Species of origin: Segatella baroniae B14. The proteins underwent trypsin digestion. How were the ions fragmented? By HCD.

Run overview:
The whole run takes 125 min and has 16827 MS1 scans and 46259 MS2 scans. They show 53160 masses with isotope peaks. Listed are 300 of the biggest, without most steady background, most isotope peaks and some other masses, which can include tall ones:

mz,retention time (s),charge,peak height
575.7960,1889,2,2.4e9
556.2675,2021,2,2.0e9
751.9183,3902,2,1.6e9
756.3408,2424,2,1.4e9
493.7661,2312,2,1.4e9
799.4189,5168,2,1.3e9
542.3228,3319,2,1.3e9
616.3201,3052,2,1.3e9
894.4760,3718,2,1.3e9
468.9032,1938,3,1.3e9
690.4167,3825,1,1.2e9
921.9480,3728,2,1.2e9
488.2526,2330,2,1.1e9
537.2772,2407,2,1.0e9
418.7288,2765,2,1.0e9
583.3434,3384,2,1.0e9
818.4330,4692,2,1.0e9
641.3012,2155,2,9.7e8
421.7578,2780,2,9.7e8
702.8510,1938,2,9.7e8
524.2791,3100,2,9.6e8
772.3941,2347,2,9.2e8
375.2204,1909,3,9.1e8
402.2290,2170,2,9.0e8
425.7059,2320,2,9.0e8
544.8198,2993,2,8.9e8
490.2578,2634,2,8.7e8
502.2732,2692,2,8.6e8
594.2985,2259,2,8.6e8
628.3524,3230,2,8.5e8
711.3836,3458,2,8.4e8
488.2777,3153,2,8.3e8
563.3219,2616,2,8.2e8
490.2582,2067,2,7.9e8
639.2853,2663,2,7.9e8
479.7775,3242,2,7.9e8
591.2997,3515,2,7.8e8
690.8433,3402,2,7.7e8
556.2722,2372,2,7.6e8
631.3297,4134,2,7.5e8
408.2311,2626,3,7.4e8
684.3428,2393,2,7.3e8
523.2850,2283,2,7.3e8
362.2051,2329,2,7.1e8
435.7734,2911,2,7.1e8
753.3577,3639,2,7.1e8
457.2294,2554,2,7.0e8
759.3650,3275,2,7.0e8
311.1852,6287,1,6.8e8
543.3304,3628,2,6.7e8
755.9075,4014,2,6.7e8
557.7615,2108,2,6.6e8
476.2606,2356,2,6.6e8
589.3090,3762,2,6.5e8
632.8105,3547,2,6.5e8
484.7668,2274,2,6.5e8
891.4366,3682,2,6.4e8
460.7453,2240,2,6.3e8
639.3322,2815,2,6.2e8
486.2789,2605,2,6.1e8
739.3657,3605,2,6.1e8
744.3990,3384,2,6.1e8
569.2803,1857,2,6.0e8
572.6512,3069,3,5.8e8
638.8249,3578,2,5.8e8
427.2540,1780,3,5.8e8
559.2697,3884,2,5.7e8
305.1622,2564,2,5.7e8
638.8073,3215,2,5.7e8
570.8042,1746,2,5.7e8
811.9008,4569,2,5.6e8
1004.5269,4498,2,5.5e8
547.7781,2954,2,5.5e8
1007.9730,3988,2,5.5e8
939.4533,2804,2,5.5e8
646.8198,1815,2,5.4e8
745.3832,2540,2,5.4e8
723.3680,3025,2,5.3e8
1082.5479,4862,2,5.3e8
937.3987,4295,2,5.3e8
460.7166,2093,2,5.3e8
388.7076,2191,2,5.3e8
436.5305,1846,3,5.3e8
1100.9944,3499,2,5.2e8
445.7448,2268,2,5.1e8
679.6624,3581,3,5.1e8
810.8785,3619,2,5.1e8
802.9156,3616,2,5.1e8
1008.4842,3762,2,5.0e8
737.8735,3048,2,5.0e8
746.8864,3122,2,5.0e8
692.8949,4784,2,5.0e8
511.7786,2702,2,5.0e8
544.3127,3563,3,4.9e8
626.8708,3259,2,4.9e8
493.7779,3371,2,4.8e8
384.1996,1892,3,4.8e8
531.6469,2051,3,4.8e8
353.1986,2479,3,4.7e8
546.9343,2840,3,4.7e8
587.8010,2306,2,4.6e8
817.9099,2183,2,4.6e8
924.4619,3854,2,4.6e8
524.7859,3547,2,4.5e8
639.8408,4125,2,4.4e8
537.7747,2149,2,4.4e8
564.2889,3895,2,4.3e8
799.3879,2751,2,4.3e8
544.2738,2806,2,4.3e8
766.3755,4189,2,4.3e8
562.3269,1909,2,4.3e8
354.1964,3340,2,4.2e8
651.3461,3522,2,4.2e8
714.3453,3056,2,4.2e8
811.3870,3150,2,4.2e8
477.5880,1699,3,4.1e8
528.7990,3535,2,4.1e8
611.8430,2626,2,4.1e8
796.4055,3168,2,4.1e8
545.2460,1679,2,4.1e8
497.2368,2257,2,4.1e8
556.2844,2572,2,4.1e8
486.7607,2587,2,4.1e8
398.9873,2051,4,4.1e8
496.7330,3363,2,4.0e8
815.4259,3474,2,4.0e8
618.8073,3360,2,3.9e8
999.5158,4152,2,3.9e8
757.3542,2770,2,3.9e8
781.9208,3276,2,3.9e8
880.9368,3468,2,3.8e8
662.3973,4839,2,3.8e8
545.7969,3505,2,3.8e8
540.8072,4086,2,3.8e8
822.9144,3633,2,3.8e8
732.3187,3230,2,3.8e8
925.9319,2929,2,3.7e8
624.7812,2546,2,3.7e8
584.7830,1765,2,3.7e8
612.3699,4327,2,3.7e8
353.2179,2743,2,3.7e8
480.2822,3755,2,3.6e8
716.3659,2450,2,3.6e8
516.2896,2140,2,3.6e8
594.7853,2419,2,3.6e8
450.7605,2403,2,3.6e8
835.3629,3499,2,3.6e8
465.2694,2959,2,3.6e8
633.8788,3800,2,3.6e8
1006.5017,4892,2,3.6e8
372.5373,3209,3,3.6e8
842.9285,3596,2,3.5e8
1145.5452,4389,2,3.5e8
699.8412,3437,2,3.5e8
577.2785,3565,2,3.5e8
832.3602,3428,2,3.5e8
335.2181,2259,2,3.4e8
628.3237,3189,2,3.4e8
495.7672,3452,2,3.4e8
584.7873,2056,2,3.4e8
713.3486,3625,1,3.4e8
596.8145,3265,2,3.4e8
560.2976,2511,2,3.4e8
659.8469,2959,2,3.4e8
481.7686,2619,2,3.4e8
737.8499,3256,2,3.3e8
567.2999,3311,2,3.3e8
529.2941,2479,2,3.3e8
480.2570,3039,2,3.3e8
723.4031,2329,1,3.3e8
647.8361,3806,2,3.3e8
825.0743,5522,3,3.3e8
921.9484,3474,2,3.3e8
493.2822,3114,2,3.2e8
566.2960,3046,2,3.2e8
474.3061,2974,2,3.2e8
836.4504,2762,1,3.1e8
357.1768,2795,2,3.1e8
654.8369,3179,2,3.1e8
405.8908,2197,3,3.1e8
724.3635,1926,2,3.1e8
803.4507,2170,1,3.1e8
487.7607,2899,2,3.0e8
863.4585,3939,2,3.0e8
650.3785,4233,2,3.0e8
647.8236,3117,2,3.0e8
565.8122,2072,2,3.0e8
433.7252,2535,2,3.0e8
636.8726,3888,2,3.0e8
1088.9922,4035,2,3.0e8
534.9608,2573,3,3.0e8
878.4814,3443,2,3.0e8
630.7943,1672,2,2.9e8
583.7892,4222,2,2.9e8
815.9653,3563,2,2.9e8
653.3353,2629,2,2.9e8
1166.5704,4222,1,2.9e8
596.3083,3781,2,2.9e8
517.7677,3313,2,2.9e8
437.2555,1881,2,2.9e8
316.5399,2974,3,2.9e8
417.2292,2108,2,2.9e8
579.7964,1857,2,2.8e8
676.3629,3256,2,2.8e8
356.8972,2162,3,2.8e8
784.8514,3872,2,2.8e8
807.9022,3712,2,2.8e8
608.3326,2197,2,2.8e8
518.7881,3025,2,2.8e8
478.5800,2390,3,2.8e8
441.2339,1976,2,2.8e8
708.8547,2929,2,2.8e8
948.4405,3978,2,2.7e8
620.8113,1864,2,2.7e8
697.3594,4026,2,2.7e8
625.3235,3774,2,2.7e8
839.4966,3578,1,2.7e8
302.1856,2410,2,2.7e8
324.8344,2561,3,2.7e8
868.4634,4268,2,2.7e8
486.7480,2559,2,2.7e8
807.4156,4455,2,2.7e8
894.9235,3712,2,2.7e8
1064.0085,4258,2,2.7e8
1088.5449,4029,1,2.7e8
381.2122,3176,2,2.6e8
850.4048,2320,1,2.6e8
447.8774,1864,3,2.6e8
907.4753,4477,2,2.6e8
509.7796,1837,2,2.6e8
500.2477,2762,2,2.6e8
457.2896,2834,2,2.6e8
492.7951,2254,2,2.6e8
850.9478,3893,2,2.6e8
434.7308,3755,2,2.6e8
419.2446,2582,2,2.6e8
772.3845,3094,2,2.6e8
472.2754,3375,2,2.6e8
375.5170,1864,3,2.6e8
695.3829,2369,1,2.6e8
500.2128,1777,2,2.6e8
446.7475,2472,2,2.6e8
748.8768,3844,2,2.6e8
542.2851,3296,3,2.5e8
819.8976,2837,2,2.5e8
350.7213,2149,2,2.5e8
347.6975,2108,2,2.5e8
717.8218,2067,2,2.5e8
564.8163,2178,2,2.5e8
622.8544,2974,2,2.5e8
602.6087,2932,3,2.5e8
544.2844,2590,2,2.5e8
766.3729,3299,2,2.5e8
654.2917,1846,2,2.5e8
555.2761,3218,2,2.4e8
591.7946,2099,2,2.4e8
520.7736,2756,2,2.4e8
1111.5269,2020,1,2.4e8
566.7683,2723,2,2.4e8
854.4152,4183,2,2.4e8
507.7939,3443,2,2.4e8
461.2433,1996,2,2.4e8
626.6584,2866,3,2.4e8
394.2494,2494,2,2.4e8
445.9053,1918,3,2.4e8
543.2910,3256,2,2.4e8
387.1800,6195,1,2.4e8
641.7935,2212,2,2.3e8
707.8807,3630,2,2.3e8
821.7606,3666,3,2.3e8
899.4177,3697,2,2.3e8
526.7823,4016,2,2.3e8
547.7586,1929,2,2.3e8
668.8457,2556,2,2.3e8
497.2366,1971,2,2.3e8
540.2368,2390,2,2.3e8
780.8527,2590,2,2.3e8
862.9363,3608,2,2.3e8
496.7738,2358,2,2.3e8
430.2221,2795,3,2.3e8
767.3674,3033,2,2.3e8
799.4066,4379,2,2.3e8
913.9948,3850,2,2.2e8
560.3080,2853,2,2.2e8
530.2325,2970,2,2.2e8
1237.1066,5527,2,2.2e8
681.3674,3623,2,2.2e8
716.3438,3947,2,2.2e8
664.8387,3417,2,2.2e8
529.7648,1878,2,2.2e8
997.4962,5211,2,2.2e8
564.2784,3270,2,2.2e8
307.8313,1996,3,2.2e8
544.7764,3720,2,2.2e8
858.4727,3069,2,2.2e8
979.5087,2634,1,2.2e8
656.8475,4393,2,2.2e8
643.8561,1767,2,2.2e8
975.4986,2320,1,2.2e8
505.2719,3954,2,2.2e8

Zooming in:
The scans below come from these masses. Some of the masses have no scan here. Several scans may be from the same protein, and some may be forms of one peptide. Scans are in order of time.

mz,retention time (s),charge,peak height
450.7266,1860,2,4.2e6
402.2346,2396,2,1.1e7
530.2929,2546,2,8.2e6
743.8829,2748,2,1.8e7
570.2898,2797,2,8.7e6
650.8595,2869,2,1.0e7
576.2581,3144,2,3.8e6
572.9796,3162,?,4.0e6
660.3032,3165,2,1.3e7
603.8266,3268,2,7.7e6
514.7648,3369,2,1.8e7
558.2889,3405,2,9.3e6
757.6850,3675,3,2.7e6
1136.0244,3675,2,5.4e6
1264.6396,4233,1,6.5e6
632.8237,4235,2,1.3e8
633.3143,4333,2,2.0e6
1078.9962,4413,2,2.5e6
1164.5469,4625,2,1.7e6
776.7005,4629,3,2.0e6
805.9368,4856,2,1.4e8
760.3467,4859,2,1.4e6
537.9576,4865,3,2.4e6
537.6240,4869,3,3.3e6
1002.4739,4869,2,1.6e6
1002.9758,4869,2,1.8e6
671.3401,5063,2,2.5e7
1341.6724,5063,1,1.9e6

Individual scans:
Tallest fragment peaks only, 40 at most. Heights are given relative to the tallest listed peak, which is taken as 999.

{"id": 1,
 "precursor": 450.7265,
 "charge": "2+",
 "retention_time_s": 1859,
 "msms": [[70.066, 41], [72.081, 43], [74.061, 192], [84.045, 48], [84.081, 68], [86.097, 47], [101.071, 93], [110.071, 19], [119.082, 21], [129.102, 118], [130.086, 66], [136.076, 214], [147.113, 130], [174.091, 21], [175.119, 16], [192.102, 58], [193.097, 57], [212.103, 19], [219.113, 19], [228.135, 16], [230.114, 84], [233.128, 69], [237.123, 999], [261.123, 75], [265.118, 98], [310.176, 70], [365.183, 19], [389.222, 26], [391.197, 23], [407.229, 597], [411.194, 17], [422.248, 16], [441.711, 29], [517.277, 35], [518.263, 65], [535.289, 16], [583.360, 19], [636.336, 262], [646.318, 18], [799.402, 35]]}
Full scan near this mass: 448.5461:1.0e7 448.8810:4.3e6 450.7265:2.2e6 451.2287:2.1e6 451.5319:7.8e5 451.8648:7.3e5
Rank 1: TYTQPYK (prob. 99%)
From: Putative lipoprotein (PBR_0342, D8DXZ3, Segatella baroniae)
Marked peaks: 147.113 y1; 310.176 y2; 407.229 y3; 535.289 y4; 636.336 y5; 799.402 y6; 265.118 b2; 129.102 y1-H2O; 130.086 y1-NH3; 517.277 y4-H2O; 518.263 y4-NH3; 391.197 y6-H2O^2; 74.061 a1; 237.123 a2; 212.103 int TQ-H2O; 230.114 int TQ; 233.128 int PY-CO; 261.123 int PY; 70.066 Imm-P; 84.045 Imm-Q-NH3; 84.081 Imm-K-NH3; 101.071 Imm-Q; 136.076 Imm-Y

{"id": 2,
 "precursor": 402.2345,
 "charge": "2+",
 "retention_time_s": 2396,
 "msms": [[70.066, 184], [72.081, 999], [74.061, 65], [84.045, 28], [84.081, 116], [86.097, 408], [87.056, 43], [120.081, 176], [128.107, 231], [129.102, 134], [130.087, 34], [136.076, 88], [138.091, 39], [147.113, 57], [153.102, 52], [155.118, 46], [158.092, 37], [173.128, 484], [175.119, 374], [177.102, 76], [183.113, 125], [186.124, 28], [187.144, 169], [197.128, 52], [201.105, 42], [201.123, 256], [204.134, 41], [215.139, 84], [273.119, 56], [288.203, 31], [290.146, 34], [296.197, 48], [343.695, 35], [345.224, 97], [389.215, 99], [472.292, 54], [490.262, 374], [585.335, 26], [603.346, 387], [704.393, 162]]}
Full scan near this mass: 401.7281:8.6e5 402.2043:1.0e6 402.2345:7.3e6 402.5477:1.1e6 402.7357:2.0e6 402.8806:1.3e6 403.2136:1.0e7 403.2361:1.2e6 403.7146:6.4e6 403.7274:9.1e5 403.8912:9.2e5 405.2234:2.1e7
Rank 1: VTLTVDR (prob. 99%)
From: Putative lipoprotein (PBR_0342, D8DXZ3, Segatella baroniae)
Marked peaks: 175.119 y1; 290.146 y2; 389.215 y3; 490.262 y4; 603.346 y5; 704.393 y6; 201.123 b2; 158.092 y1-NH3; 273.119 y2-NH3; 585.335 y5-H2O; 343.695 y6-H2O^2; 183.113 b2-H2O; 296.197 b3-H2O; 173.128 a2; 187.144 int TL-CO; 197.128 int TL-H2O; 215.139 int TL; 72.081 Imm-V; 74.061 Imm-T; 86.097 Imm-L/I

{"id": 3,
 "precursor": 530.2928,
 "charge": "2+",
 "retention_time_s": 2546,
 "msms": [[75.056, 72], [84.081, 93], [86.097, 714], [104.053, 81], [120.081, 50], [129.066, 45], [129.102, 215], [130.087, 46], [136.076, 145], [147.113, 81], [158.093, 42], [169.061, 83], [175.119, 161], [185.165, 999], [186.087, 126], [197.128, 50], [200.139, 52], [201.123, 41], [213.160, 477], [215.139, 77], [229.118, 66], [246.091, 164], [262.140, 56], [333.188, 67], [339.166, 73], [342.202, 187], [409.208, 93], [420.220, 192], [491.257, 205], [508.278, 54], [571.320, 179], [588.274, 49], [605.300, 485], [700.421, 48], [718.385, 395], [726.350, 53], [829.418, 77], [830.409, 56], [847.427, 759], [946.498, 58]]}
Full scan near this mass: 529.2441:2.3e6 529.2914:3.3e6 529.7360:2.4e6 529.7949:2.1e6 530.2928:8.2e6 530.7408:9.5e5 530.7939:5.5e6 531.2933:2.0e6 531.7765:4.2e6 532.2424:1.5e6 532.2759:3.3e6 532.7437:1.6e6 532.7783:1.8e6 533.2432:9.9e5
Rank 1: LVELNASTGR (prob. 99%)
From: Putative SusD/RagB family protein (PBR_2392, D8DUB6, Segatella baroniae)
Marked peaks: 175.119 y1; 333.188 y3; 420.220 y4; 491.257 y5; 605.300 y6; 718.385 y7; 847.427 y8; 946.498 y9; 213.160 b2; 342.202 b3; 158.093 y1-NH3; 588.274 y6-NH3; 829.418 y8-H2O; 185.165 a2; 186.087 int NA; 201.123 int VE-CO; 229.118 int VE; 86.097 Imm-L/I

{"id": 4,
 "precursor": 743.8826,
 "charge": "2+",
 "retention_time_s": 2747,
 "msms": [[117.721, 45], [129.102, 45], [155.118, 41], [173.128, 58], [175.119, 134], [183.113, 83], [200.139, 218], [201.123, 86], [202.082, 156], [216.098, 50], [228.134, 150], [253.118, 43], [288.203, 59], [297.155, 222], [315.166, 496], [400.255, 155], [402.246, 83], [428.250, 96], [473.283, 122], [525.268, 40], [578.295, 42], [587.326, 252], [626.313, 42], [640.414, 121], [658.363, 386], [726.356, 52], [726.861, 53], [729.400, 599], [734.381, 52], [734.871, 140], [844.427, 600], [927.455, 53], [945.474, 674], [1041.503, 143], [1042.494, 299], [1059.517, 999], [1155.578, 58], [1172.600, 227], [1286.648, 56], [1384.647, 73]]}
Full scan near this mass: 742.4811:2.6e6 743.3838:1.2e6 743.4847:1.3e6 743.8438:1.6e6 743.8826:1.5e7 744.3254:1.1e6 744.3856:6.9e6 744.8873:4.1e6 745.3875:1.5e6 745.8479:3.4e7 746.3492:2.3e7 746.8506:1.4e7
Rank 1: LSNLNTDAANANIR (prob. 99%)
From: Putative lipoprotein (PBR_0342, D8DXZ3, Segatella baroniae)
Marked peaks: 175.119 y1; 288.203 y2; 402.246 y3; 473.283 y4; 587.326 y5; 658.363 y6; 729.400 y7; 844.427 y8; 945.474 y9; 1059.517 y10; 1172.600 y11; 1286.648 y12; 201.123 b2; 315.166 b3; 428.250 b4; 1041.503 y10-H2O; 1042.494 y10-NH3; 1155.578 y11-NH3; 578.295 y11-NH3^2; 183.113 b2-H2O; 297.155 b3-H2O; 525.268 b5-NH3; 626.313 b6-NH3; 173.128 a2; 400.255 a4; 200.139 int NL-CO; 202.082 int SN; 216.098 int NT; 228.134 int NL

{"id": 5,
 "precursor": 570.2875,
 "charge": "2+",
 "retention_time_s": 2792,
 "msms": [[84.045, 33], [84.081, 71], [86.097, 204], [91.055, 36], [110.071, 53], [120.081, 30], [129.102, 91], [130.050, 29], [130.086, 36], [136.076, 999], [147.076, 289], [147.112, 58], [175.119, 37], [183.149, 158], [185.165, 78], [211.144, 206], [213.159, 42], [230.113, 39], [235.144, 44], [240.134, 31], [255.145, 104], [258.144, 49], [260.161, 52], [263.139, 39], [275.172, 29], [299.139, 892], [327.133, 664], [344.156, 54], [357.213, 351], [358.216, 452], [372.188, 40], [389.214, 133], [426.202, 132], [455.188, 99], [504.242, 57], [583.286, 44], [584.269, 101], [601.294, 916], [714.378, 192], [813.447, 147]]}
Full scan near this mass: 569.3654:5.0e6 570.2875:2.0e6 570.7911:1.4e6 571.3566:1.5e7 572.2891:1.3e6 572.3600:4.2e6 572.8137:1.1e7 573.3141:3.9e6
Rank 1: YYVIPDNQK (prob. 99%)
From: Putative lipoprotein (PBR_0342, D8DXZ3, Segatella baroniae)
Marked peaks: 147.112 y1; 275.172 y2; 389.214 y3; 504.242 y4; 601.294 y5; 714.378 y6; 813.447 y7; 327.133 b2; 426.202 b3; 129.102 y1-H2O; 130.086 y1-NH3; 258.144 y2-NH3; 372.188 y3-NH3; 583.286 y5-H2O; 584.269 y5-NH3; 299.139 a2; 183.149 int IP-CO; 185.165 int VI-CO; 211.144 int IP; 213.159 int VI; 235.144 int YV-CO; 263.139 int YV; 455.188 int PDNQ; 84.045 Imm-Q-NH3; 84.081 Imm-K-NH3; 86.097 Imm-L/I; 136.076 Imm-Y

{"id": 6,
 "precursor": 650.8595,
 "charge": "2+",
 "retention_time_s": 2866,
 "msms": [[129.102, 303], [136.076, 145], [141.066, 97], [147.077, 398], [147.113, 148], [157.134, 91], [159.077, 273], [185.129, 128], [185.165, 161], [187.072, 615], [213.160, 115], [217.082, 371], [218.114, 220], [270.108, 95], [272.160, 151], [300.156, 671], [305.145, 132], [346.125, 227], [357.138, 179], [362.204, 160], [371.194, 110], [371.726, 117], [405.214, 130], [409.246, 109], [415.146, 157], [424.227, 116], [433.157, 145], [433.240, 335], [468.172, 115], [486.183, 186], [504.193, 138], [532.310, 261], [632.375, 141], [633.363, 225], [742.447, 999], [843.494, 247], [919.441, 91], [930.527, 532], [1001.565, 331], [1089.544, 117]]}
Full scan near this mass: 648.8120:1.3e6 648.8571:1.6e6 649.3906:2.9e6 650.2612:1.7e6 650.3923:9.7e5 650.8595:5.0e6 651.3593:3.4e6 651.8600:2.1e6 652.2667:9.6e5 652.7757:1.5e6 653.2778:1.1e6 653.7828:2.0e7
Rank 1: GELASTPIVANTK (prob. 99%)
From: Putative lipoprotein (PBR_0342, D8DXZ3, Segatella baroniae)
Marked peaks: 147.113 y1; 362.204 y3; 433.240 y4; 532.310 y5; 742.447 y7; 371.726 y7^2; 843.494 y8; 930.527 y9; 1001.565 y10; 187.072 b2; 300.156 b3; 371.194 b4; 129.102 y1-H2O; 159.077 a2; 272.160 a3; 157.134 int LA-CO; 185.129 int LA; 185.165 int IV-CO; 213.160 int IV

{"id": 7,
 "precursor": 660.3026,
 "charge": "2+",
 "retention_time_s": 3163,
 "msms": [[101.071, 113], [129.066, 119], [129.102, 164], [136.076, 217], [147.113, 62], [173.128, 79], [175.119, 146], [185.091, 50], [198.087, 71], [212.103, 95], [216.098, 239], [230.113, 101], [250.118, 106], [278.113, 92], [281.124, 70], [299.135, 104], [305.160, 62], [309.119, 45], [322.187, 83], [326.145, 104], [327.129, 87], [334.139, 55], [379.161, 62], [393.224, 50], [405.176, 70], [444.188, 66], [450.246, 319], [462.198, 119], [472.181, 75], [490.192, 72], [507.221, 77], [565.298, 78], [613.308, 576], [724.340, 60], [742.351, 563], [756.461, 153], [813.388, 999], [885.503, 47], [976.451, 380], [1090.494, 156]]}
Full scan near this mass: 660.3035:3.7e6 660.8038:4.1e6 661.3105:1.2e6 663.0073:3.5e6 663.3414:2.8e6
Rank 1: GATNYAEYGAFR (prob. 99%)
From: Putative lipoprotein (PBR_0342, D8DXZ3, Segatella baroniae)
Marked peaks: 175.119 y1; 322.187 y2; 393.224 y3; 450.246 y4; 613.308 y5; 742.351 y6; 813.388 y7; 976.451 y8; 1090.494 y9; 129.066 b2; 230.113 b3; 507.221 b5; 305.160 y2-NH3; 724.340 y6-H2O; 212.103 b3-H2O; 326.145 b4-H2O; 327.129 b4-NH3; 490.192 b5-NH3; 101.071 a2; 198.087 int TN-H2O; 216.098 int TN; 250.118 int NY-CO; 278.113 int NY; 379.161 int TNY; 136.076 Imm-Y

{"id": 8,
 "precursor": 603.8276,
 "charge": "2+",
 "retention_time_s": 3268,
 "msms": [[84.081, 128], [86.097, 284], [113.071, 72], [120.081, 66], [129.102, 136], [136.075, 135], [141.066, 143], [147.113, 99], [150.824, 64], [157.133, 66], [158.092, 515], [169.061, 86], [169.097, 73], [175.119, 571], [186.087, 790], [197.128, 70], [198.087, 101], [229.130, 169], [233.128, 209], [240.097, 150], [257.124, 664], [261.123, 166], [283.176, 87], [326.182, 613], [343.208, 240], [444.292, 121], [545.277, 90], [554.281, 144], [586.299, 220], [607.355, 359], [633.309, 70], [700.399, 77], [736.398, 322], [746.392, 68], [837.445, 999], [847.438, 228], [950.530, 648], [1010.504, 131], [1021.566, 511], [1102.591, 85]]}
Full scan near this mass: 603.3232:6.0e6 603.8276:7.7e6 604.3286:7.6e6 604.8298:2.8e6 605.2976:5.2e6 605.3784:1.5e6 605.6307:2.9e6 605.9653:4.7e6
Rank 1: NAALTEYAVVR (prob. 99%)
From: Putative lipoprotein (PBR_0342, D8DXZ3, Segatella baroniae)
Marked peaks: 175.119 y1; 444.292 y4; 607.355 y5; 736.398 y6; 837.445 y7; 950.530 y8; 1021.566 y9; 186.087 b2; 257.124 b3; 169.061 b2-NH3; 240.097 b3-NH3; 158.092 a2; 229.130 a3; 86.097 Imm-L/I; 136.075 Imm-Y

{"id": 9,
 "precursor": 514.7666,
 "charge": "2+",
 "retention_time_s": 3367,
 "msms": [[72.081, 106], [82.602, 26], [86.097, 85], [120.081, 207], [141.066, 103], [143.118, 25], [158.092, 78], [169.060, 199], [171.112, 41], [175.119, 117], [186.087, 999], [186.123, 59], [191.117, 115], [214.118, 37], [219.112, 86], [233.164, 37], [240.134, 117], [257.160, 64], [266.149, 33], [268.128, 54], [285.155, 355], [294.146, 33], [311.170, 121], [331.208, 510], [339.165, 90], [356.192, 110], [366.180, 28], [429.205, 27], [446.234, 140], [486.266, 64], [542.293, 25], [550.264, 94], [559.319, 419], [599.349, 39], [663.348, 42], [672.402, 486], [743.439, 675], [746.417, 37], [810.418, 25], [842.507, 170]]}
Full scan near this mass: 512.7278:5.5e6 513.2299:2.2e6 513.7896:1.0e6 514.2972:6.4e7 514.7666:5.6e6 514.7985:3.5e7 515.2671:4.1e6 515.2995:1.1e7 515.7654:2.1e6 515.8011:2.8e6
Rank 1: AFFLGAQM(+15.99)K (prob. 90%)
From: Putative SusD/RagB family protein (PBR_2392, D8DUB6, Segatella baroniae)
Marked peaks: 294.146 y2; 550.264 y5; 663.348 y6; 810.418 y7; 219.112 b2; 366.180 b3; 486.266 y5-CH4SO; 599.349 y6-CH4SO; 746.417 y7-CH4SO; 191.117 a2; 86.097 Imm-L/I; 120.081 Imm-F
Another precursor seems to contribute: ANVAILDGVR, charge 2, m/z 514.30; its peaks: 175.119 y1; 186.087 b2; 285.155 b3; 331.208 y3; 356.192 b4; 446.234 y4; 559.319 y5; 672.402 y6; 743.439 y7; 842.507 y8

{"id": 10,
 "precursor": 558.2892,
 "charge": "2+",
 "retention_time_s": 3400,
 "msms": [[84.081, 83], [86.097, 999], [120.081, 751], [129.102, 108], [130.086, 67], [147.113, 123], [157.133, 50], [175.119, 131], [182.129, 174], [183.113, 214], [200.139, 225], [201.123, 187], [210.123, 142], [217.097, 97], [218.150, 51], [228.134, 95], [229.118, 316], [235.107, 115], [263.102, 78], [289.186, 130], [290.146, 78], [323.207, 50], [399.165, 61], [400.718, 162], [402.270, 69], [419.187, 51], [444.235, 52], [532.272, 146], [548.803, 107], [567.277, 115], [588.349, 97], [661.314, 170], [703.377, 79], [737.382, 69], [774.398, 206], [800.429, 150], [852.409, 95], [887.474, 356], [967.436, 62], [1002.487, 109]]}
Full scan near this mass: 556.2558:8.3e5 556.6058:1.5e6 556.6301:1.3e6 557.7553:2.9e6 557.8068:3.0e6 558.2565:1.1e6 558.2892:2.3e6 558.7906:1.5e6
Rank 1: IDSPDWIAAK (prob. 99%)
From: Putative lipoprotein (PBR_0342, D8DXZ3, Segatella baroniae)
Marked peaks: 147.113 y1; 218.150 y2; 289.186 y3; 402.270 y4; 588.349 y5; 703.377 y6; 800.429 y7; 400.718 y7^2; 444.235 y8^2; 1002.487 y9; 229.118 b2; 129.102 y1-H2O; 130.086 y1-NH3; 200.139 y2-H2O; 201.123 a2; 399.165 int PDW; 84.081 Imm-K-NH3; 86.097 Imm-L/I
Another precursor seems to contribute: QVILEIEDR, charge 2, m/z 557.81; its peaks: 175.119 y1; 228.134 b2; 290.146 y2; 419.187 y3; 532.272 y4; 661.314 y5; 774.398 y6

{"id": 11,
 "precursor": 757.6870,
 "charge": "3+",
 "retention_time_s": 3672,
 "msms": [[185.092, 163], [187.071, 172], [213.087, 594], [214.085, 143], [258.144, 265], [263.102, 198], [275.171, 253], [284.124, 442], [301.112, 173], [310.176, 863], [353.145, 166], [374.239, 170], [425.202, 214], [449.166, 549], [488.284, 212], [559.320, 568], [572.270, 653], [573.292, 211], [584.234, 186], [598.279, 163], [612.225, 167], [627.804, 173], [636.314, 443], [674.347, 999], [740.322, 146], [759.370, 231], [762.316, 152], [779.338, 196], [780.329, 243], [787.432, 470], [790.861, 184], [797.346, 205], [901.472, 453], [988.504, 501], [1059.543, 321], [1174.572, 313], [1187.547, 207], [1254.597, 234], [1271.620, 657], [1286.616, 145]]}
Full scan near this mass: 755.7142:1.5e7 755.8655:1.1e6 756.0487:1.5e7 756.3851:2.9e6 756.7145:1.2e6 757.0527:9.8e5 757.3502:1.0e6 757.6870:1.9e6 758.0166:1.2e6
Rank 1: YTNSSMLMAPDASNLDANVQK via the M+1 peak (prob. 99%)
From: Putative lipoprotein (PBR_0342, D8DXZ3, Segatella baroniae)
Marked peaks: 275.171 y2; 374.239 y3; 488.284 y4; 559.320 y5; 674.347 y6; 787.432 y7; 901.472 y8; 988.504 y9; 1059.543 y10; 1174.572 y11; 1271.620 y12; 636.314 y12^2; 797.346 b7; 258.144 y2-NH3; 1254.597 y12-NH3; 627.804 y12-NH3^2; 449.166 b4-NH3; 779.338 b7-H2O; 780.329 b7-NH3; 185.092 int PD-CO; 187.071 int DA; 213.087 int PD; 284.124 int APD; 301.112 int DAN; 598.279 int PDASNL

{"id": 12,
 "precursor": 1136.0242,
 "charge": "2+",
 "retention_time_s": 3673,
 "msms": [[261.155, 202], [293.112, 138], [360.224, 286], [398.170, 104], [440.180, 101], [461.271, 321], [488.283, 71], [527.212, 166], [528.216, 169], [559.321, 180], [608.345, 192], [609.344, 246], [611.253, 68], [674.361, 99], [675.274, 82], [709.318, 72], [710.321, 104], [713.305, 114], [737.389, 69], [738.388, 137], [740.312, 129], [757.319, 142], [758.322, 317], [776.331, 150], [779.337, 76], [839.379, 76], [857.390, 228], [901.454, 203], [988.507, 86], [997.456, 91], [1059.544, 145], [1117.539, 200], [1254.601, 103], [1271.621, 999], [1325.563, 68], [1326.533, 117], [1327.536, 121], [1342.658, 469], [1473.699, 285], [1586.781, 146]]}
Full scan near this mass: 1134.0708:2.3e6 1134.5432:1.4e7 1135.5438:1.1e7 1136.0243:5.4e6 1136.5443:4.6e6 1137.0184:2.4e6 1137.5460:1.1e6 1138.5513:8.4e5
Rank 1: YTNSSMLMAPDASNLDANVQK via the M+1 peak (prob. 90%)
From: Putative lipoprotein (PBR_0342, D8DXZ3, Segatella baroniae)
Marked peaks: 488.283 y4; 559.321 y5; 988.507 y9; 1059.544 y10; 1271.621 y12; 1342.658 y13; 1473.699 y14; 1586.781 y15; 1254.601 y12-NH3; 779.337 b7-H2O

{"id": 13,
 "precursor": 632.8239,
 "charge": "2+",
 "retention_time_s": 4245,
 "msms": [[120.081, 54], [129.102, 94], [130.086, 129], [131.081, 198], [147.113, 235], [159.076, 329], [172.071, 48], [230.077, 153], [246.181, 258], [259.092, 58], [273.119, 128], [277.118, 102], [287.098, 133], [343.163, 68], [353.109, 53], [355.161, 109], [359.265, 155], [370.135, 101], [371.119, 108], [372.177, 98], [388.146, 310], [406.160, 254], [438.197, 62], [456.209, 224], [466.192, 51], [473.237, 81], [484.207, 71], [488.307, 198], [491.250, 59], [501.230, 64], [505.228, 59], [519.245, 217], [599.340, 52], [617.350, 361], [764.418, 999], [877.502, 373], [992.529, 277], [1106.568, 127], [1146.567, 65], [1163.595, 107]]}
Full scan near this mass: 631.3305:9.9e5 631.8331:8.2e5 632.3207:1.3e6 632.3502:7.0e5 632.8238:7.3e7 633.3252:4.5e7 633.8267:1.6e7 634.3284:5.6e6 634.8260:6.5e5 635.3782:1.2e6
Rank 1: TGNDLFEEIVK (prob. 99%)
From: Putative SusD/RagB family protein (PBR_2392, D8DUB6, Segatella baroniae)
Marked peaks: 147.113 y1; 246.181 y2; 359.265 y3; 488.307 y4; 617.350 y5; 764.418 y6; 877.502 y7; 992.529 y8; 1106.568 y9; 1163.595 y10; 159.076 b2; 273.119 b3; 388.146 b4; 501.230 b5; 129.102 y1-H2O; 130.086 y1-NH3; 599.340 y5-H2O; 1146.567 y10-NH3; 370.135 b4-H2O; 371.119 b4-NH3; 484.207 b5-NH3; 131.081 a2; 473.237 a5; 172.071 int GN; 230.077 int ND; 259.092 int EE; 277.118 int FE; 287.098 int GND; 343.163 int NDL; 372.177 int EEI; 406.160 int FEE; 505.228 int DLFE; 519.245 int LFEE; 120.081 Imm-F

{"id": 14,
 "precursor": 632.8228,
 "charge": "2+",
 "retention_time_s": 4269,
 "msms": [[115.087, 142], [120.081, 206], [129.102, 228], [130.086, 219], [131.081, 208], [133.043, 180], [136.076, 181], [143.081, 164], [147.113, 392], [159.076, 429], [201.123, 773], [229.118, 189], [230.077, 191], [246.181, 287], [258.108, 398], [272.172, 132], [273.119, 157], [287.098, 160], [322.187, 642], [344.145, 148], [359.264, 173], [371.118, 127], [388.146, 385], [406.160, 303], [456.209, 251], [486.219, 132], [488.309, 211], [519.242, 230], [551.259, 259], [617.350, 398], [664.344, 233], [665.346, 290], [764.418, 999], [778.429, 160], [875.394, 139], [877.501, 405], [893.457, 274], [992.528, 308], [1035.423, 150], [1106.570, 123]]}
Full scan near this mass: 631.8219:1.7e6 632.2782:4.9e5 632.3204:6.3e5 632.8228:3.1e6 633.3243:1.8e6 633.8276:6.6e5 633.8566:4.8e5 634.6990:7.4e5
Same precursor as scan 13 and at about the same time. Shared peaks include scan 13's y2, y3, y4, y5, y6, y7, y8 and y9.
Rank 1: TGNDLFEEIVK (prob. 99%)
From: Putative SusD/RagB family protein (PBR_2392, D8DUB6, Segatella baroniae)
Marked peaks: 147.113 y1; 246.181 y2; 359.264 y3; 488.309 y4; 617.350 y5; 764.418 y6; 877.501 y7; 992.528 y8; 1106.570 y9; 159.076 b2; 273.119 b3; 388.146 b4; 129.102 y1-H2O; 130.086 y1-NH3; 371.118 b4-NH3; 131.081 a2; 201.123 int DL-CO; 229.118 int DL; 230.077 int ND; 287.098 int GND; 406.160 int FEE; 519.242 int LFEE; 120.081 Imm-F

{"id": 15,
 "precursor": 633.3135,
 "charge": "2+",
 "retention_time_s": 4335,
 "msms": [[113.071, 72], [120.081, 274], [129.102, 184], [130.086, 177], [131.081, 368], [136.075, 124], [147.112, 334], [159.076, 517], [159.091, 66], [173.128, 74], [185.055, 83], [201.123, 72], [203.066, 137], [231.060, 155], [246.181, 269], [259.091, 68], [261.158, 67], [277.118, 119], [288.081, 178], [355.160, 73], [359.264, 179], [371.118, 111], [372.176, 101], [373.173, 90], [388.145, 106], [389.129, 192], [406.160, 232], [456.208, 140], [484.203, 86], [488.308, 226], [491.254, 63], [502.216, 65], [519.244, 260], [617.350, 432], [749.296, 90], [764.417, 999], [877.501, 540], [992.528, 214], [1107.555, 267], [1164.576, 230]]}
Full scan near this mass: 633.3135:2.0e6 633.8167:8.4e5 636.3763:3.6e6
Compared with scan 13, this peptide measures about 0.98 Da heavier. Shared peaks include that scan's y1, y2, y3, y4, y5, y6, y7 and y8. Shifted by that mass: that scan's b4 to 389.129, b5 to 502.216, y9 to 1107.555, y10 to 1164.576.
Rank 1: TGN(+0.98)DLFEEIVK (prob. 99%)
From: Putative SusD/RagB family protein (PBR_2392, D8DUB6, Segatella baroniae)
Marked peaks: 147.112 y1; 246.181 y2; 359.264 y3; 488.308 y4; 617.350 y5; 764.417 y6; 877.501 y7; 992.528 y8; 1107.555 y9; 1164.576 y10; 159.076 b2; 389.129 b4; 502.216 b5; 129.102 y1-H2O; 130.086 y1-NH3; 371.118 b4-H2O; 484.203 b5-H2O; 131.081 a2; 203.066 int N(+0.98)D-CO; 231.060 int N(+0.98)D; 259.091 int EE; 261.158 int LF; 277.118 int FE; 288.081 int GN(+0.98)D; 372.176 int EEI; 406.160 int FEE; 519.244 int LFEE; 120.081 Imm-F

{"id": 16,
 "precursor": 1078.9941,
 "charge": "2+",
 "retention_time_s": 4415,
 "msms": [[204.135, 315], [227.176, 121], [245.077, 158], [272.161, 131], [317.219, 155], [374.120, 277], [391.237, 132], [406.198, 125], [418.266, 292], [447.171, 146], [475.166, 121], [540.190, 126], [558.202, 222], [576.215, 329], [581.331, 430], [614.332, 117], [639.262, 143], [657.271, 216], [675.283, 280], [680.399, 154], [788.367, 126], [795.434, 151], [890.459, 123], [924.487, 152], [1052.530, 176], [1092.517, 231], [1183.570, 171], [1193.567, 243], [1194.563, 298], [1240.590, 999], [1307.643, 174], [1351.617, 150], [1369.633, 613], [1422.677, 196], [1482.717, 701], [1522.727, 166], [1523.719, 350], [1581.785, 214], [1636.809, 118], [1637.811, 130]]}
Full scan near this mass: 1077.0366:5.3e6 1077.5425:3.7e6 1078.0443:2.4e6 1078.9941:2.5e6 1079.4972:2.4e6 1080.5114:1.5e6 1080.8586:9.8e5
Rank 1: TTDEEVLEGMQEDVYTIGK (prob. 99%)
From: Putative lipoprotein (PBR_0342, D8DXZ3, Segatella baroniae)
Marked peaks: 204.135 y2; 317.219 y3; 418.266 y4; 581.331 y5; 680.399 y6; 795.434 y7; 1052.530 y9; 1183.570 y10; 1240.590 y11; 1369.633 y12; 1482.717 y13; 1581.785 y14; 447.171 b4; 576.215 b5; 675.283 b6; 788.367 b7; 1351.617 y12-H2O; 558.202 b5-H2O; 657.271 b6-H2O; 245.077 int DE; 272.161 int TIG; 374.120 int DEE; 475.166 int TDEE

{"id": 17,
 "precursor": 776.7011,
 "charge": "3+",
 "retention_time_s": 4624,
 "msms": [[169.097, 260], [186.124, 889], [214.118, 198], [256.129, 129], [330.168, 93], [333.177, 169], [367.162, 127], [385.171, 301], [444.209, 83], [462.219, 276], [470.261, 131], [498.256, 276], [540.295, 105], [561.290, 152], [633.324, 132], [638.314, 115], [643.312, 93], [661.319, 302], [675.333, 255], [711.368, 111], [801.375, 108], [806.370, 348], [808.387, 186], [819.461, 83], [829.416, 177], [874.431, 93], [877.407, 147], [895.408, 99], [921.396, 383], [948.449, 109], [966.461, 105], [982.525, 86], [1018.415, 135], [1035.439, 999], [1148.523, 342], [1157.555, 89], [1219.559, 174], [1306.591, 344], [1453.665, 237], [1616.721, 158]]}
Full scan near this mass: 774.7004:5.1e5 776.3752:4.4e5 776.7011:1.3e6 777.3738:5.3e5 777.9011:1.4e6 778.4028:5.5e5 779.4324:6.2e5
Rank 1: NVPASELYFSAINDMNVEGEK via the M+1 peak (prob. 99%)
From: Putative lipoprotein (PBR_0342, D8DXZ3, Segatella baroniae)
Marked peaks: 333.177 y3; 462.219 y4; 561.290 y5; 675.333 y6; 806.370 y7; 921.396 y8; 1035.439 y9; 1148.523 y10; 1219.559 y11; 1306.591 y12; 1453.665 y13; 1616.721 y14; 214.118 b2; 711.368 b7; 874.431 b8; 444.209 y4-H2O; 1018.415 y9-NH3; 186.124 a2; 169.097 int PA; 256.129 int PAS; 330.168 int SEL; 385.171 int PASE; 498.256 int PASEL; 661.319 int PASELY

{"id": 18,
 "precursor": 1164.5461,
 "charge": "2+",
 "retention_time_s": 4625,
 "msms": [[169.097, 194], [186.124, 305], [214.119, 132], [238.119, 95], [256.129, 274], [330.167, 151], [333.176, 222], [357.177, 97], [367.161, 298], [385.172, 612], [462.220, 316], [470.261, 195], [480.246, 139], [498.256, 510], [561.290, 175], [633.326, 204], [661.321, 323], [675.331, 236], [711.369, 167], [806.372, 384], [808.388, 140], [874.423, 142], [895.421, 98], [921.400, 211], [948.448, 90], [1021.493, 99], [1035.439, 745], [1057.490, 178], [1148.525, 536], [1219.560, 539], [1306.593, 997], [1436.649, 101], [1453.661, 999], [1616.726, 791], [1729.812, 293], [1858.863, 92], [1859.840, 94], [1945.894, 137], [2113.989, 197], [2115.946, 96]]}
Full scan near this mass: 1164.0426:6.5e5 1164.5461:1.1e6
Rank 1: NVPASELYFSAINDMNVEGEK via the M+1 peak (prob. 99%)
From: Putative lipoprotein (PBR_0342, D8DXZ3, Segatella baroniae)
Marked peaks: 333.176 y3; 462.220 y4; 561.290 y5; 675.331 y6; 806.372 y7; 921.400 y8; 1035.439 y9; 1148.525 y10; 1219.560 y11; 1306.593 y12; 1453.661 y13; 1616.726 y14; 1729.812 y15; 1858.863 y16; 1945.894 y17; 2113.989 y19; 1057.490 y19^2; 214.119 b2; 711.369 b7; 874.423 b8; 1021.493 b9; 1436.649 y13-NH3; 186.124 a2; 169.097 int PA; 238.119 int PAS-H2O; 256.129 int PAS; 330.167 int SEL; 385.172 int PASE; 498.256 int PASEL; 661.321 int PASELY

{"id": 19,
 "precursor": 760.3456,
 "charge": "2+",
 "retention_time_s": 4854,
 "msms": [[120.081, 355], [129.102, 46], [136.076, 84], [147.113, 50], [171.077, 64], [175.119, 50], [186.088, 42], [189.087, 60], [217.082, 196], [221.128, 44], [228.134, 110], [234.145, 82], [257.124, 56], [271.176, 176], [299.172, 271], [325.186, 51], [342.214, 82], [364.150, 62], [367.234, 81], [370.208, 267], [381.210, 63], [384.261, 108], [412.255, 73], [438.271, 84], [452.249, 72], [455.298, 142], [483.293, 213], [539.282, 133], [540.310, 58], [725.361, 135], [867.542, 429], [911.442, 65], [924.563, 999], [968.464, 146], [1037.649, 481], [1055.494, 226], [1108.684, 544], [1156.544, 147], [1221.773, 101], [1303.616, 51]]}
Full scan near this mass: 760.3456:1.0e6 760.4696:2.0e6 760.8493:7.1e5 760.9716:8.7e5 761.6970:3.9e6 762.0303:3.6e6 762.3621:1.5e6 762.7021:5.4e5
Rank 1: TDFTSGWWSAFSK (prob. 99%)
From: Putative lipoprotein (PBR_0342, D8DXZ3, Segatella baroniae)
Marked peaks: 147.113 y1; 234.145 y2; 381.210 y3; 452.249 y4; 539.282 y5; 725.361 y6; 911.442 y7; 968.464 y8; 1055.494 y9; 1156.544 y10; 1303.616 y11; 217.082 b2; 364.150 b3; 129.102 y1-H2O; 189.087 a2; 120.081 Imm-F

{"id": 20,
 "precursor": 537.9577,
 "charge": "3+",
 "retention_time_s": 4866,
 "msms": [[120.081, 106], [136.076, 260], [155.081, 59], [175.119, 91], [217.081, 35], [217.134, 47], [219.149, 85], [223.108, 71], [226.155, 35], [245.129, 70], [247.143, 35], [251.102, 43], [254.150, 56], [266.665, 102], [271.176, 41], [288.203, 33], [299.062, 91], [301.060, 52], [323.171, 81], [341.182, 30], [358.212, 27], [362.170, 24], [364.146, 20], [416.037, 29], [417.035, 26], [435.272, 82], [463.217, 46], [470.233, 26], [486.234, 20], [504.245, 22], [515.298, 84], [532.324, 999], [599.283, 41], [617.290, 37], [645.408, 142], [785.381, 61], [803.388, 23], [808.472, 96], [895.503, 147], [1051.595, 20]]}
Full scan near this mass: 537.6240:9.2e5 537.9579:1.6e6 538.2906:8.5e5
Rank 1: VFDTPGVSYIPFIR via the M+1 peak (prob. 99%)
From: Putative SusD/RagB family protein (PBR_2392, D8DUB6, Segatella baroniae)
Marked peaks: 175.119 y1; 288.203 y2; 435.272 y3; 532.324 y4; 266.665 y4^2; 645.408 y5; 808.472 y6; 895.503 y7; 1051.595 y9; 247.143 b2; 362.170 b3; 463.217 b4; 617.290 b6; 803.388 b8; 271.176 y2-NH3; 515.298 y4-NH3; 599.283 b6-H2O; 785.381 b8-H2O; 219.149 a2; 155.081 int PG; 217.081 int DT; 217.134 int PF-CO; 223.108 int SY-CO; 245.129 int PF; 251.102 int SY; 254.150 int PGV; 341.182 int PGVS; 358.212 int IPF; 504.245 int PGVSY; 120.081 Imm-F; 136.076 Imm-Y

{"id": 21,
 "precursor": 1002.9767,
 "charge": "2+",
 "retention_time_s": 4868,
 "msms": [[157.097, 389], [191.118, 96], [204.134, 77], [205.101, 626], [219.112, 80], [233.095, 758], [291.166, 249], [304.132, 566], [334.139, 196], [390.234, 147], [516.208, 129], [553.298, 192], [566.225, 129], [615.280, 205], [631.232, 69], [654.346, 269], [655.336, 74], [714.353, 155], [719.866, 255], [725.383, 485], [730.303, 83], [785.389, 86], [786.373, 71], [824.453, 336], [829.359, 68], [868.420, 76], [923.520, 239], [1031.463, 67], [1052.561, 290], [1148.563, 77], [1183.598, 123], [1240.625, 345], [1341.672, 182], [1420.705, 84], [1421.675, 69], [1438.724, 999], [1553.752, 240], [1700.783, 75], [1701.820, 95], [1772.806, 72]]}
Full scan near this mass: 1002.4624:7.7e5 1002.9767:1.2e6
Rank 1: TMAFDPTGMEVVATYVSGK via the M+1 peak (prob. 99%)
From: Putative lipoprotein (PBR_0342, D8DXZ3, Segatella baroniae)
Marked peaks: 204.134 y2; 291.166 y3; 390.234 y4; 553.298 y5; 654.346 y6; 725.383 y7; 824.453 y8; 923.520 y9; 1052.561 y10; 1183.598 y11; 1240.625 y12; 1341.672 y13; 1438.724 y14; 719.866 y14^2; 1553.752 y15; 233.095 b2; 304.132 b3; 566.225 b5; 1420.705 y14-H2O; 205.101 a2; 191.118 int AF-CO; 219.112 int AF; 334.139 int AFD; 516.208 int PTGME; 615.280 int PTGMEV

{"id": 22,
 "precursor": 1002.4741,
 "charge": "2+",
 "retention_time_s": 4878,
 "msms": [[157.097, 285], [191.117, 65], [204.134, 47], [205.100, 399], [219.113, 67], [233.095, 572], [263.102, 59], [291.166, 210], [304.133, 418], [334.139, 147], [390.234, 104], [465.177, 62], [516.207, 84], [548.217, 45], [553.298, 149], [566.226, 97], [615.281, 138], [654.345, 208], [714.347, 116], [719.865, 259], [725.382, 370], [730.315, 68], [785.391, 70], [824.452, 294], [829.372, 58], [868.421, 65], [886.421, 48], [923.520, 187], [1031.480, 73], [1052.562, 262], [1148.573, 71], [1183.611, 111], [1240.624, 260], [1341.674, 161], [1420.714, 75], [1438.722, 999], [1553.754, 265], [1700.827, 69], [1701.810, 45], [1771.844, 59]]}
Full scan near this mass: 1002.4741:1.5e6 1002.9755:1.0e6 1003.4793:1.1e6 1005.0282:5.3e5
Rank 1: TMAFDPTGMEVVATYVSGK (prob. 99%)
From: Putative lipoprotein (PBR_0342, D8DXZ3, Segatella baroniae)
Marked peaks: 204.134 y2; 291.166 y3; 390.234 y4; 553.298 y5; 654.345 y6; 725.382 y7; 824.452 y8; 923.520 y9; 1052.562 y10; 1183.611 y11; 1240.624 y12; 1341.674 y13; 1438.722 y14; 719.865 y14^2; 1553.754 y15; 1700.827 y16; 1771.844 y17; 233.095 b2; 304.133 b3; 566.226 b5; 1420.714 y14-H2O; 548.217 b5-H2O; 205.100 a2; 191.117 int AF-CO; 219.113 int AF; 263.102 int FD; 334.139 int AFD; 465.177 int MAFD; 615.281 int PTGMEV

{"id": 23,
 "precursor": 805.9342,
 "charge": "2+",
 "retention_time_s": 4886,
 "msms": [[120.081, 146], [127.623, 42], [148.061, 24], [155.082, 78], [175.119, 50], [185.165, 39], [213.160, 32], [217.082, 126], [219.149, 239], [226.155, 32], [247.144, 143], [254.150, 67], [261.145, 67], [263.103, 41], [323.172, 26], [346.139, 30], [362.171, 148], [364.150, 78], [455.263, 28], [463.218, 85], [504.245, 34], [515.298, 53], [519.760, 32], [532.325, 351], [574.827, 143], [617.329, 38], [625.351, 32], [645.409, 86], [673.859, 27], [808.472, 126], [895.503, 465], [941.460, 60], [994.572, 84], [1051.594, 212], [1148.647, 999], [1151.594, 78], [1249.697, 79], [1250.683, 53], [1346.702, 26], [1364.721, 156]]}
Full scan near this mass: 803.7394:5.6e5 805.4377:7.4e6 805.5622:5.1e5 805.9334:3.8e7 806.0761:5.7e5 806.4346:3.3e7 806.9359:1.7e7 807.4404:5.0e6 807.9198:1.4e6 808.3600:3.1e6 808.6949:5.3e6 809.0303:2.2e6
Rank 1: VFDTPGVSYIPFIR (prob. 99%)
From: Putative SusD/RagB family protein (PBR_2392, D8DUB6, Segatella baroniae)
Marked peaks: 175.119 y1; 532.325 y4; 645.409 y5; 808.472 y6; 895.503 y7; 994.572 y8; 1051.594 y9; 1148.647 y10; 574.827 y10^2; 1249.697 y11; 625.351 y11^2; 1364.721 y12; 247.144 b2; 362.171 b3; 463.218 b4; 515.298 y4-NH3; 1346.702 y12-H2O; 673.859 y12-H2O^2; 219.149 a2; 155.082 int PG; 217.082 int DT; 254.150 int PGV; 263.103 int FD; 346.139 int FDT-H2O; 364.150 int FDT; 504.245 int PGVSY; 617.329 int PGVSYI; 120.081 Imm-F

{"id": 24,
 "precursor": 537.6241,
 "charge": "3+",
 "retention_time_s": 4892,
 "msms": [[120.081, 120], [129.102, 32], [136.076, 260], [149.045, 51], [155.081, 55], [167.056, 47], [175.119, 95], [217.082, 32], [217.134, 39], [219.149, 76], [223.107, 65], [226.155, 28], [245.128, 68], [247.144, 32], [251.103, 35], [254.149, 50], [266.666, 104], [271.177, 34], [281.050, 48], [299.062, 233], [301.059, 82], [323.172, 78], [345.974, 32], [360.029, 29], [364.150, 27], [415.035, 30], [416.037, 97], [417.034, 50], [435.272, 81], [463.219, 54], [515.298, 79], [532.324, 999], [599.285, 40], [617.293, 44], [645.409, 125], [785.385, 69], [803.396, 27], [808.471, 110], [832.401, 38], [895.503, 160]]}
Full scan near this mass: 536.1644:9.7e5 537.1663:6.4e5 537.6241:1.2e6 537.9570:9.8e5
The same neutral mass as scan 23, in a different charge state and at about the same time. The peaks in common include that scan's b2, b4, y1, y4, y5, y6 and y7.
Rank 1: VFDTPGVSYIPFIR (prob. 99%)
From: Putative SusD/RagB family protein (PBR_2392, D8DUB6, Segatella baroniae)
Marked peaks: 175.119 y1; 435.272 y3; 532.324 y4; 266.666 y4^2; 645.409 y5; 808.471 y6; 895.503 y7; 247.144 b2; 463.219 b4; 617.293 b6; 803.396 b8; 271.177 y2-NH3; 515.298 y4-NH3; 599.285 b6-H2O; 785.385 b8-H2O; 219.149 a2; 155.081 int PG; 217.082 int DT; 217.134 int PF-CO; 223.107 int SY-CO; 245.128 int PF; 251.103 int SY; 254.149 int PGV; 364.150 int FDT; 120.081 Imm-F; 136.076 Imm-Y

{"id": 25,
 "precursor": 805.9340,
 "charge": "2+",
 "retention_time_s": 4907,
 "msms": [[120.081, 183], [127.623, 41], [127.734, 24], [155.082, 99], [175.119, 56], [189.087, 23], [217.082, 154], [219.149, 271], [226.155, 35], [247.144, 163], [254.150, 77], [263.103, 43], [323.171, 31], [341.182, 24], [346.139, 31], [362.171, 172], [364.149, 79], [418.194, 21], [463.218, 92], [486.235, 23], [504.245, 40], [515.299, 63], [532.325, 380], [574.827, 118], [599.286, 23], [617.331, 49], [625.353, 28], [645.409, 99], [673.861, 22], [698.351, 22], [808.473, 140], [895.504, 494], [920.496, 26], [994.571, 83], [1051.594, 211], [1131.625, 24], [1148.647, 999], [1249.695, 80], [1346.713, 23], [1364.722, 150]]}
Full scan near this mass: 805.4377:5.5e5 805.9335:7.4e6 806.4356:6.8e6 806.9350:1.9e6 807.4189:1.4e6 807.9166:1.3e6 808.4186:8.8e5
Same precursor as scan 23 and at about the same time. The peaks in common include that scan's y7, y8, y9, y10, y10^2, y11, y11^2 and y12.
Rank 1: VFDTPGVSYIPFIR (prob. 99%)
From: Putative SusD/RagB family protein (PBR_2392, D8DUB6, Segatella baroniae)
Marked peaks: 175.119 y1; 532.325 y4; 645.409 y5; 808.473 y6; 895.504 y7; 994.571 y8; 1051.594 y9; 1148.647 y10; 574.827 y10^2; 1249.695 y11; 625.353 y11^2; 1364.722 y12; 247.144 b2; 362.171 b3; 463.218 b4; 515.299 y4-NH3; 1131.625 y10-NH3; 1346.713 y12-H2O; 673.861 y12-H2O^2; 599.286 b6-H2O; 698.351 b7-H2O; 219.149 a2; 155.082 int PG; 189.087 int DT-CO; 217.082 int DT; 254.150 int PGV; 263.103 int FD; 341.182 int PGVS; 346.139 int FDT-H2O; 364.149 int FDT; 504.245 int PGVSY; 617.331 int PGVSYI; 120.081 Imm-F

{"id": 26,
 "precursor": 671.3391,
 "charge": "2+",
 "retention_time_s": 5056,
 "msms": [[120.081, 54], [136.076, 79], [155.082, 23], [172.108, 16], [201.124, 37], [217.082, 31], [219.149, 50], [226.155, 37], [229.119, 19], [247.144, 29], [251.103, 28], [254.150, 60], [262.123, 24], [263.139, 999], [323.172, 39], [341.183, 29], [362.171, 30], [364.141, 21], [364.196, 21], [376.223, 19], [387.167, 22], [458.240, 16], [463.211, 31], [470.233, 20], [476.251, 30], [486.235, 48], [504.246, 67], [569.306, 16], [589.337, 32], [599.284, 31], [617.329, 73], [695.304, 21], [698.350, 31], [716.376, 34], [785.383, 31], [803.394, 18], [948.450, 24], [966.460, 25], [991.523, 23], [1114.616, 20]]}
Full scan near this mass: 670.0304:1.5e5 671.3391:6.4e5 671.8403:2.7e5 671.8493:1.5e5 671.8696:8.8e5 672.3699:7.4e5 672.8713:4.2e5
Compared with scan 24, the neutral mass is about 269.19 Da lighter. Recurring here: scan 24's b2 and b8. Moved by the same mass: scan 24's y4 to 263.139 (y2 here), y5 to 376.223 (y3 here).
Rank 1: VFDTPGVSYIPF (prob. 99%)
From: Putative SusD/RagB family protein (PBR_2392, D8DUB6, Segatella baroniae)
Marked peaks: 263.139 y2; 376.223 y3; 247.144 b2; 362.171 b3; 803.394 b8; 966.460 b9; 599.284 b6-H2O; 698.350 b7-H2O; 785.383 b8-H2O; 948.450 b9-H2O; 219.149 a2; 155.082 int PG; 217.082 int DT; 251.103 int SY; 254.150 int PGV; 341.183 int PGVS; 504.246 int PGVSY; 617.329 int PGVSYI; 120.081 Imm-F; 136.076 Imm-Y

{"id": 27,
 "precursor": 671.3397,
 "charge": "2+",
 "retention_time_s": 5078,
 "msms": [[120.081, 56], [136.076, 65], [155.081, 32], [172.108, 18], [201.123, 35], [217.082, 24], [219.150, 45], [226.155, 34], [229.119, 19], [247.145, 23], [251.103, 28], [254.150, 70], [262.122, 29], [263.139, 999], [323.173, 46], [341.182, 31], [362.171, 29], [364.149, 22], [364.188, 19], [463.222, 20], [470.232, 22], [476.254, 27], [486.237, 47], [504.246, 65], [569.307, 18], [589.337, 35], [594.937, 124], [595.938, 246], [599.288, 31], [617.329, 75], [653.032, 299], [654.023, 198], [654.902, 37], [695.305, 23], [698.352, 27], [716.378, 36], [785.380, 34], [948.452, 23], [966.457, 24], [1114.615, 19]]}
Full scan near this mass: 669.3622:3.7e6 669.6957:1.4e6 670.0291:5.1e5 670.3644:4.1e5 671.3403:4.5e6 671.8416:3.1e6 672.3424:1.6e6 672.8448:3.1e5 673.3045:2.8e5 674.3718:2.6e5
Same precursor as scan 26 and at about the same time. Shared peaks include that scan's b2, b3, b9 and y2.
Rank 1: VFDTPGVSYIPF (prob. 85%)
From: Putative SusD/RagB family protein (PBR_2392, D8DUB6, Segatella baroniae)
Marked peaks: 263.139 y2; 247.145 b2; 362.171 b3; 463.222 b4; 966.457 b9; 599.288 b6-H2O; 698.352 b7-H2O; 785.380 b8-H2O; 948.452 b9-H2O; 219.150 a2; 155.081 int PG; 217.082 int DT; 251.103 int SY; 254.150 int PGV; 341.182 int PGVS; 364.149 int FDT; 364.188 int SYI; 504.246 int PGVSY; 617.329 int PGVSYI; 120.081 Imm-F; 136.076 Imm-Y

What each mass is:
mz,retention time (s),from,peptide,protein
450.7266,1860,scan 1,TYTQPYK,Putative lipoprotein (D8DXZ3)
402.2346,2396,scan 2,VTLTVDR,Putative lipoprotein (D8DXZ3)
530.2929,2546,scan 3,LVELNASTGR,Putative SusD/RagB family protein (D8DUB6)
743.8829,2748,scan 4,LSNLNTDAANANIR,Putative lipoprotein (D8DXZ3)
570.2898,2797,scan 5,YYVIPDNQK,Putative lipoprotein (D8DXZ3)
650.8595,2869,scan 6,GELASTPIVANTK,Putative lipoprotein (D8DXZ3)
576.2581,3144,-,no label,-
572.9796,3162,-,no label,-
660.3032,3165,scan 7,GATNYAEYGAFR,Putative lipoprotein (D8DXZ3)
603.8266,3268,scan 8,NAALTEYAVVR,Putative lipoprotein (D8DXZ3)
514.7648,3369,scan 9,AFFLGAQM(+15.99)K,Putative SusD/RagB family protein (D8DUB6)
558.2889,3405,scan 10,IDSPDWIAAK,Putative lipoprotein (D8DXZ3)
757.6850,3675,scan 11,YTNSSMLMAPDASNLDANVQK via the M+1 peak,Putative lipoprotein (D8DXZ3)
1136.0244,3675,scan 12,YTNSSMLMAPDASNLDANVQK via the M+1 peak,Putative lipoprotein (D8DXZ3)
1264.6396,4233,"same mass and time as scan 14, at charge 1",TGNDLFEEIVK,Putative SusD/RagB family protein (D8DUB6)
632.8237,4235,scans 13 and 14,TGNDLFEEIVK,Putative SusD/RagB family protein (D8DUB6)
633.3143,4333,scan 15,TGN(+0.98)DLFEEIVK,Putative SusD/RagB family protein (D8DUB6)
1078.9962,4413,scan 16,TTDEEVLEGMQEDVYTIGK,Putative lipoprotein (D8DXZ3)
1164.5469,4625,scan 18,NVPASELYFSAINDMNVEGEK via the M+1 peak,Putative lipoprotein (D8DXZ3)
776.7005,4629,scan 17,NVPASELYFSAINDMNVEGEK via the M+1 peak,Putative lipoprotein (D8DXZ3)
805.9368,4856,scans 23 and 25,VFDTPGVSYIPFIR,Putative SusD/RagB family protein (D8DUB6)
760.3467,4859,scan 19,TDFTSGWWSAFSK,Putative lipoprotein (D8DXZ3)
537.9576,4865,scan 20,VFDTPGVSYIPFIR via the M+1 peak,Putative SusD/RagB family protein (D8DUB6)
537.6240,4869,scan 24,VFDTPGVSYIPFIR,Putative SusD/RagB family protein (D8DUB6)
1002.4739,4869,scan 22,TMAFDPTGMEVVATYVSGK,Putative lipoprotein (D8DXZ3)
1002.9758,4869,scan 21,TMAFDPTGMEVVATYVSGK via the M+1 peak,Putative lipoprotein (D8DXZ3)
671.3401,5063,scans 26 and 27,VFDTPGVSYIPF,Putative SusD/RagB family protein (D8DUB6)
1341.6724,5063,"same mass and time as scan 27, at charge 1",VFDTPGVSYIPF,Putative SusD/RagB family protein (D8DUB6)

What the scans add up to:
- Scans 1, 2, 4, 5, 6, 7, 8, 10, 11, 12, 16, 17, 18, 19, 21 and 22: 13 peptides of Putative lipoprotein (PBR_0342, D8DXZ3, Segatella baroniae). These scans cover residues 32-41, 50-90, 121-132, 153-173, 178-184, 202-222, 291-311, 323-335, 371-389 and 490-500 of its 602 residues.
- Scans 3, 9, 13, 14, 15, 20, 23, 24, 25, 26 and 27: 5 peptides of Putative SusD/RagB family protein (PBR_2392, D8DUB6, Segatella baroniae). These scans cover residues 390-398, 401-414, 439-448 and 457-467 of its 538 residues.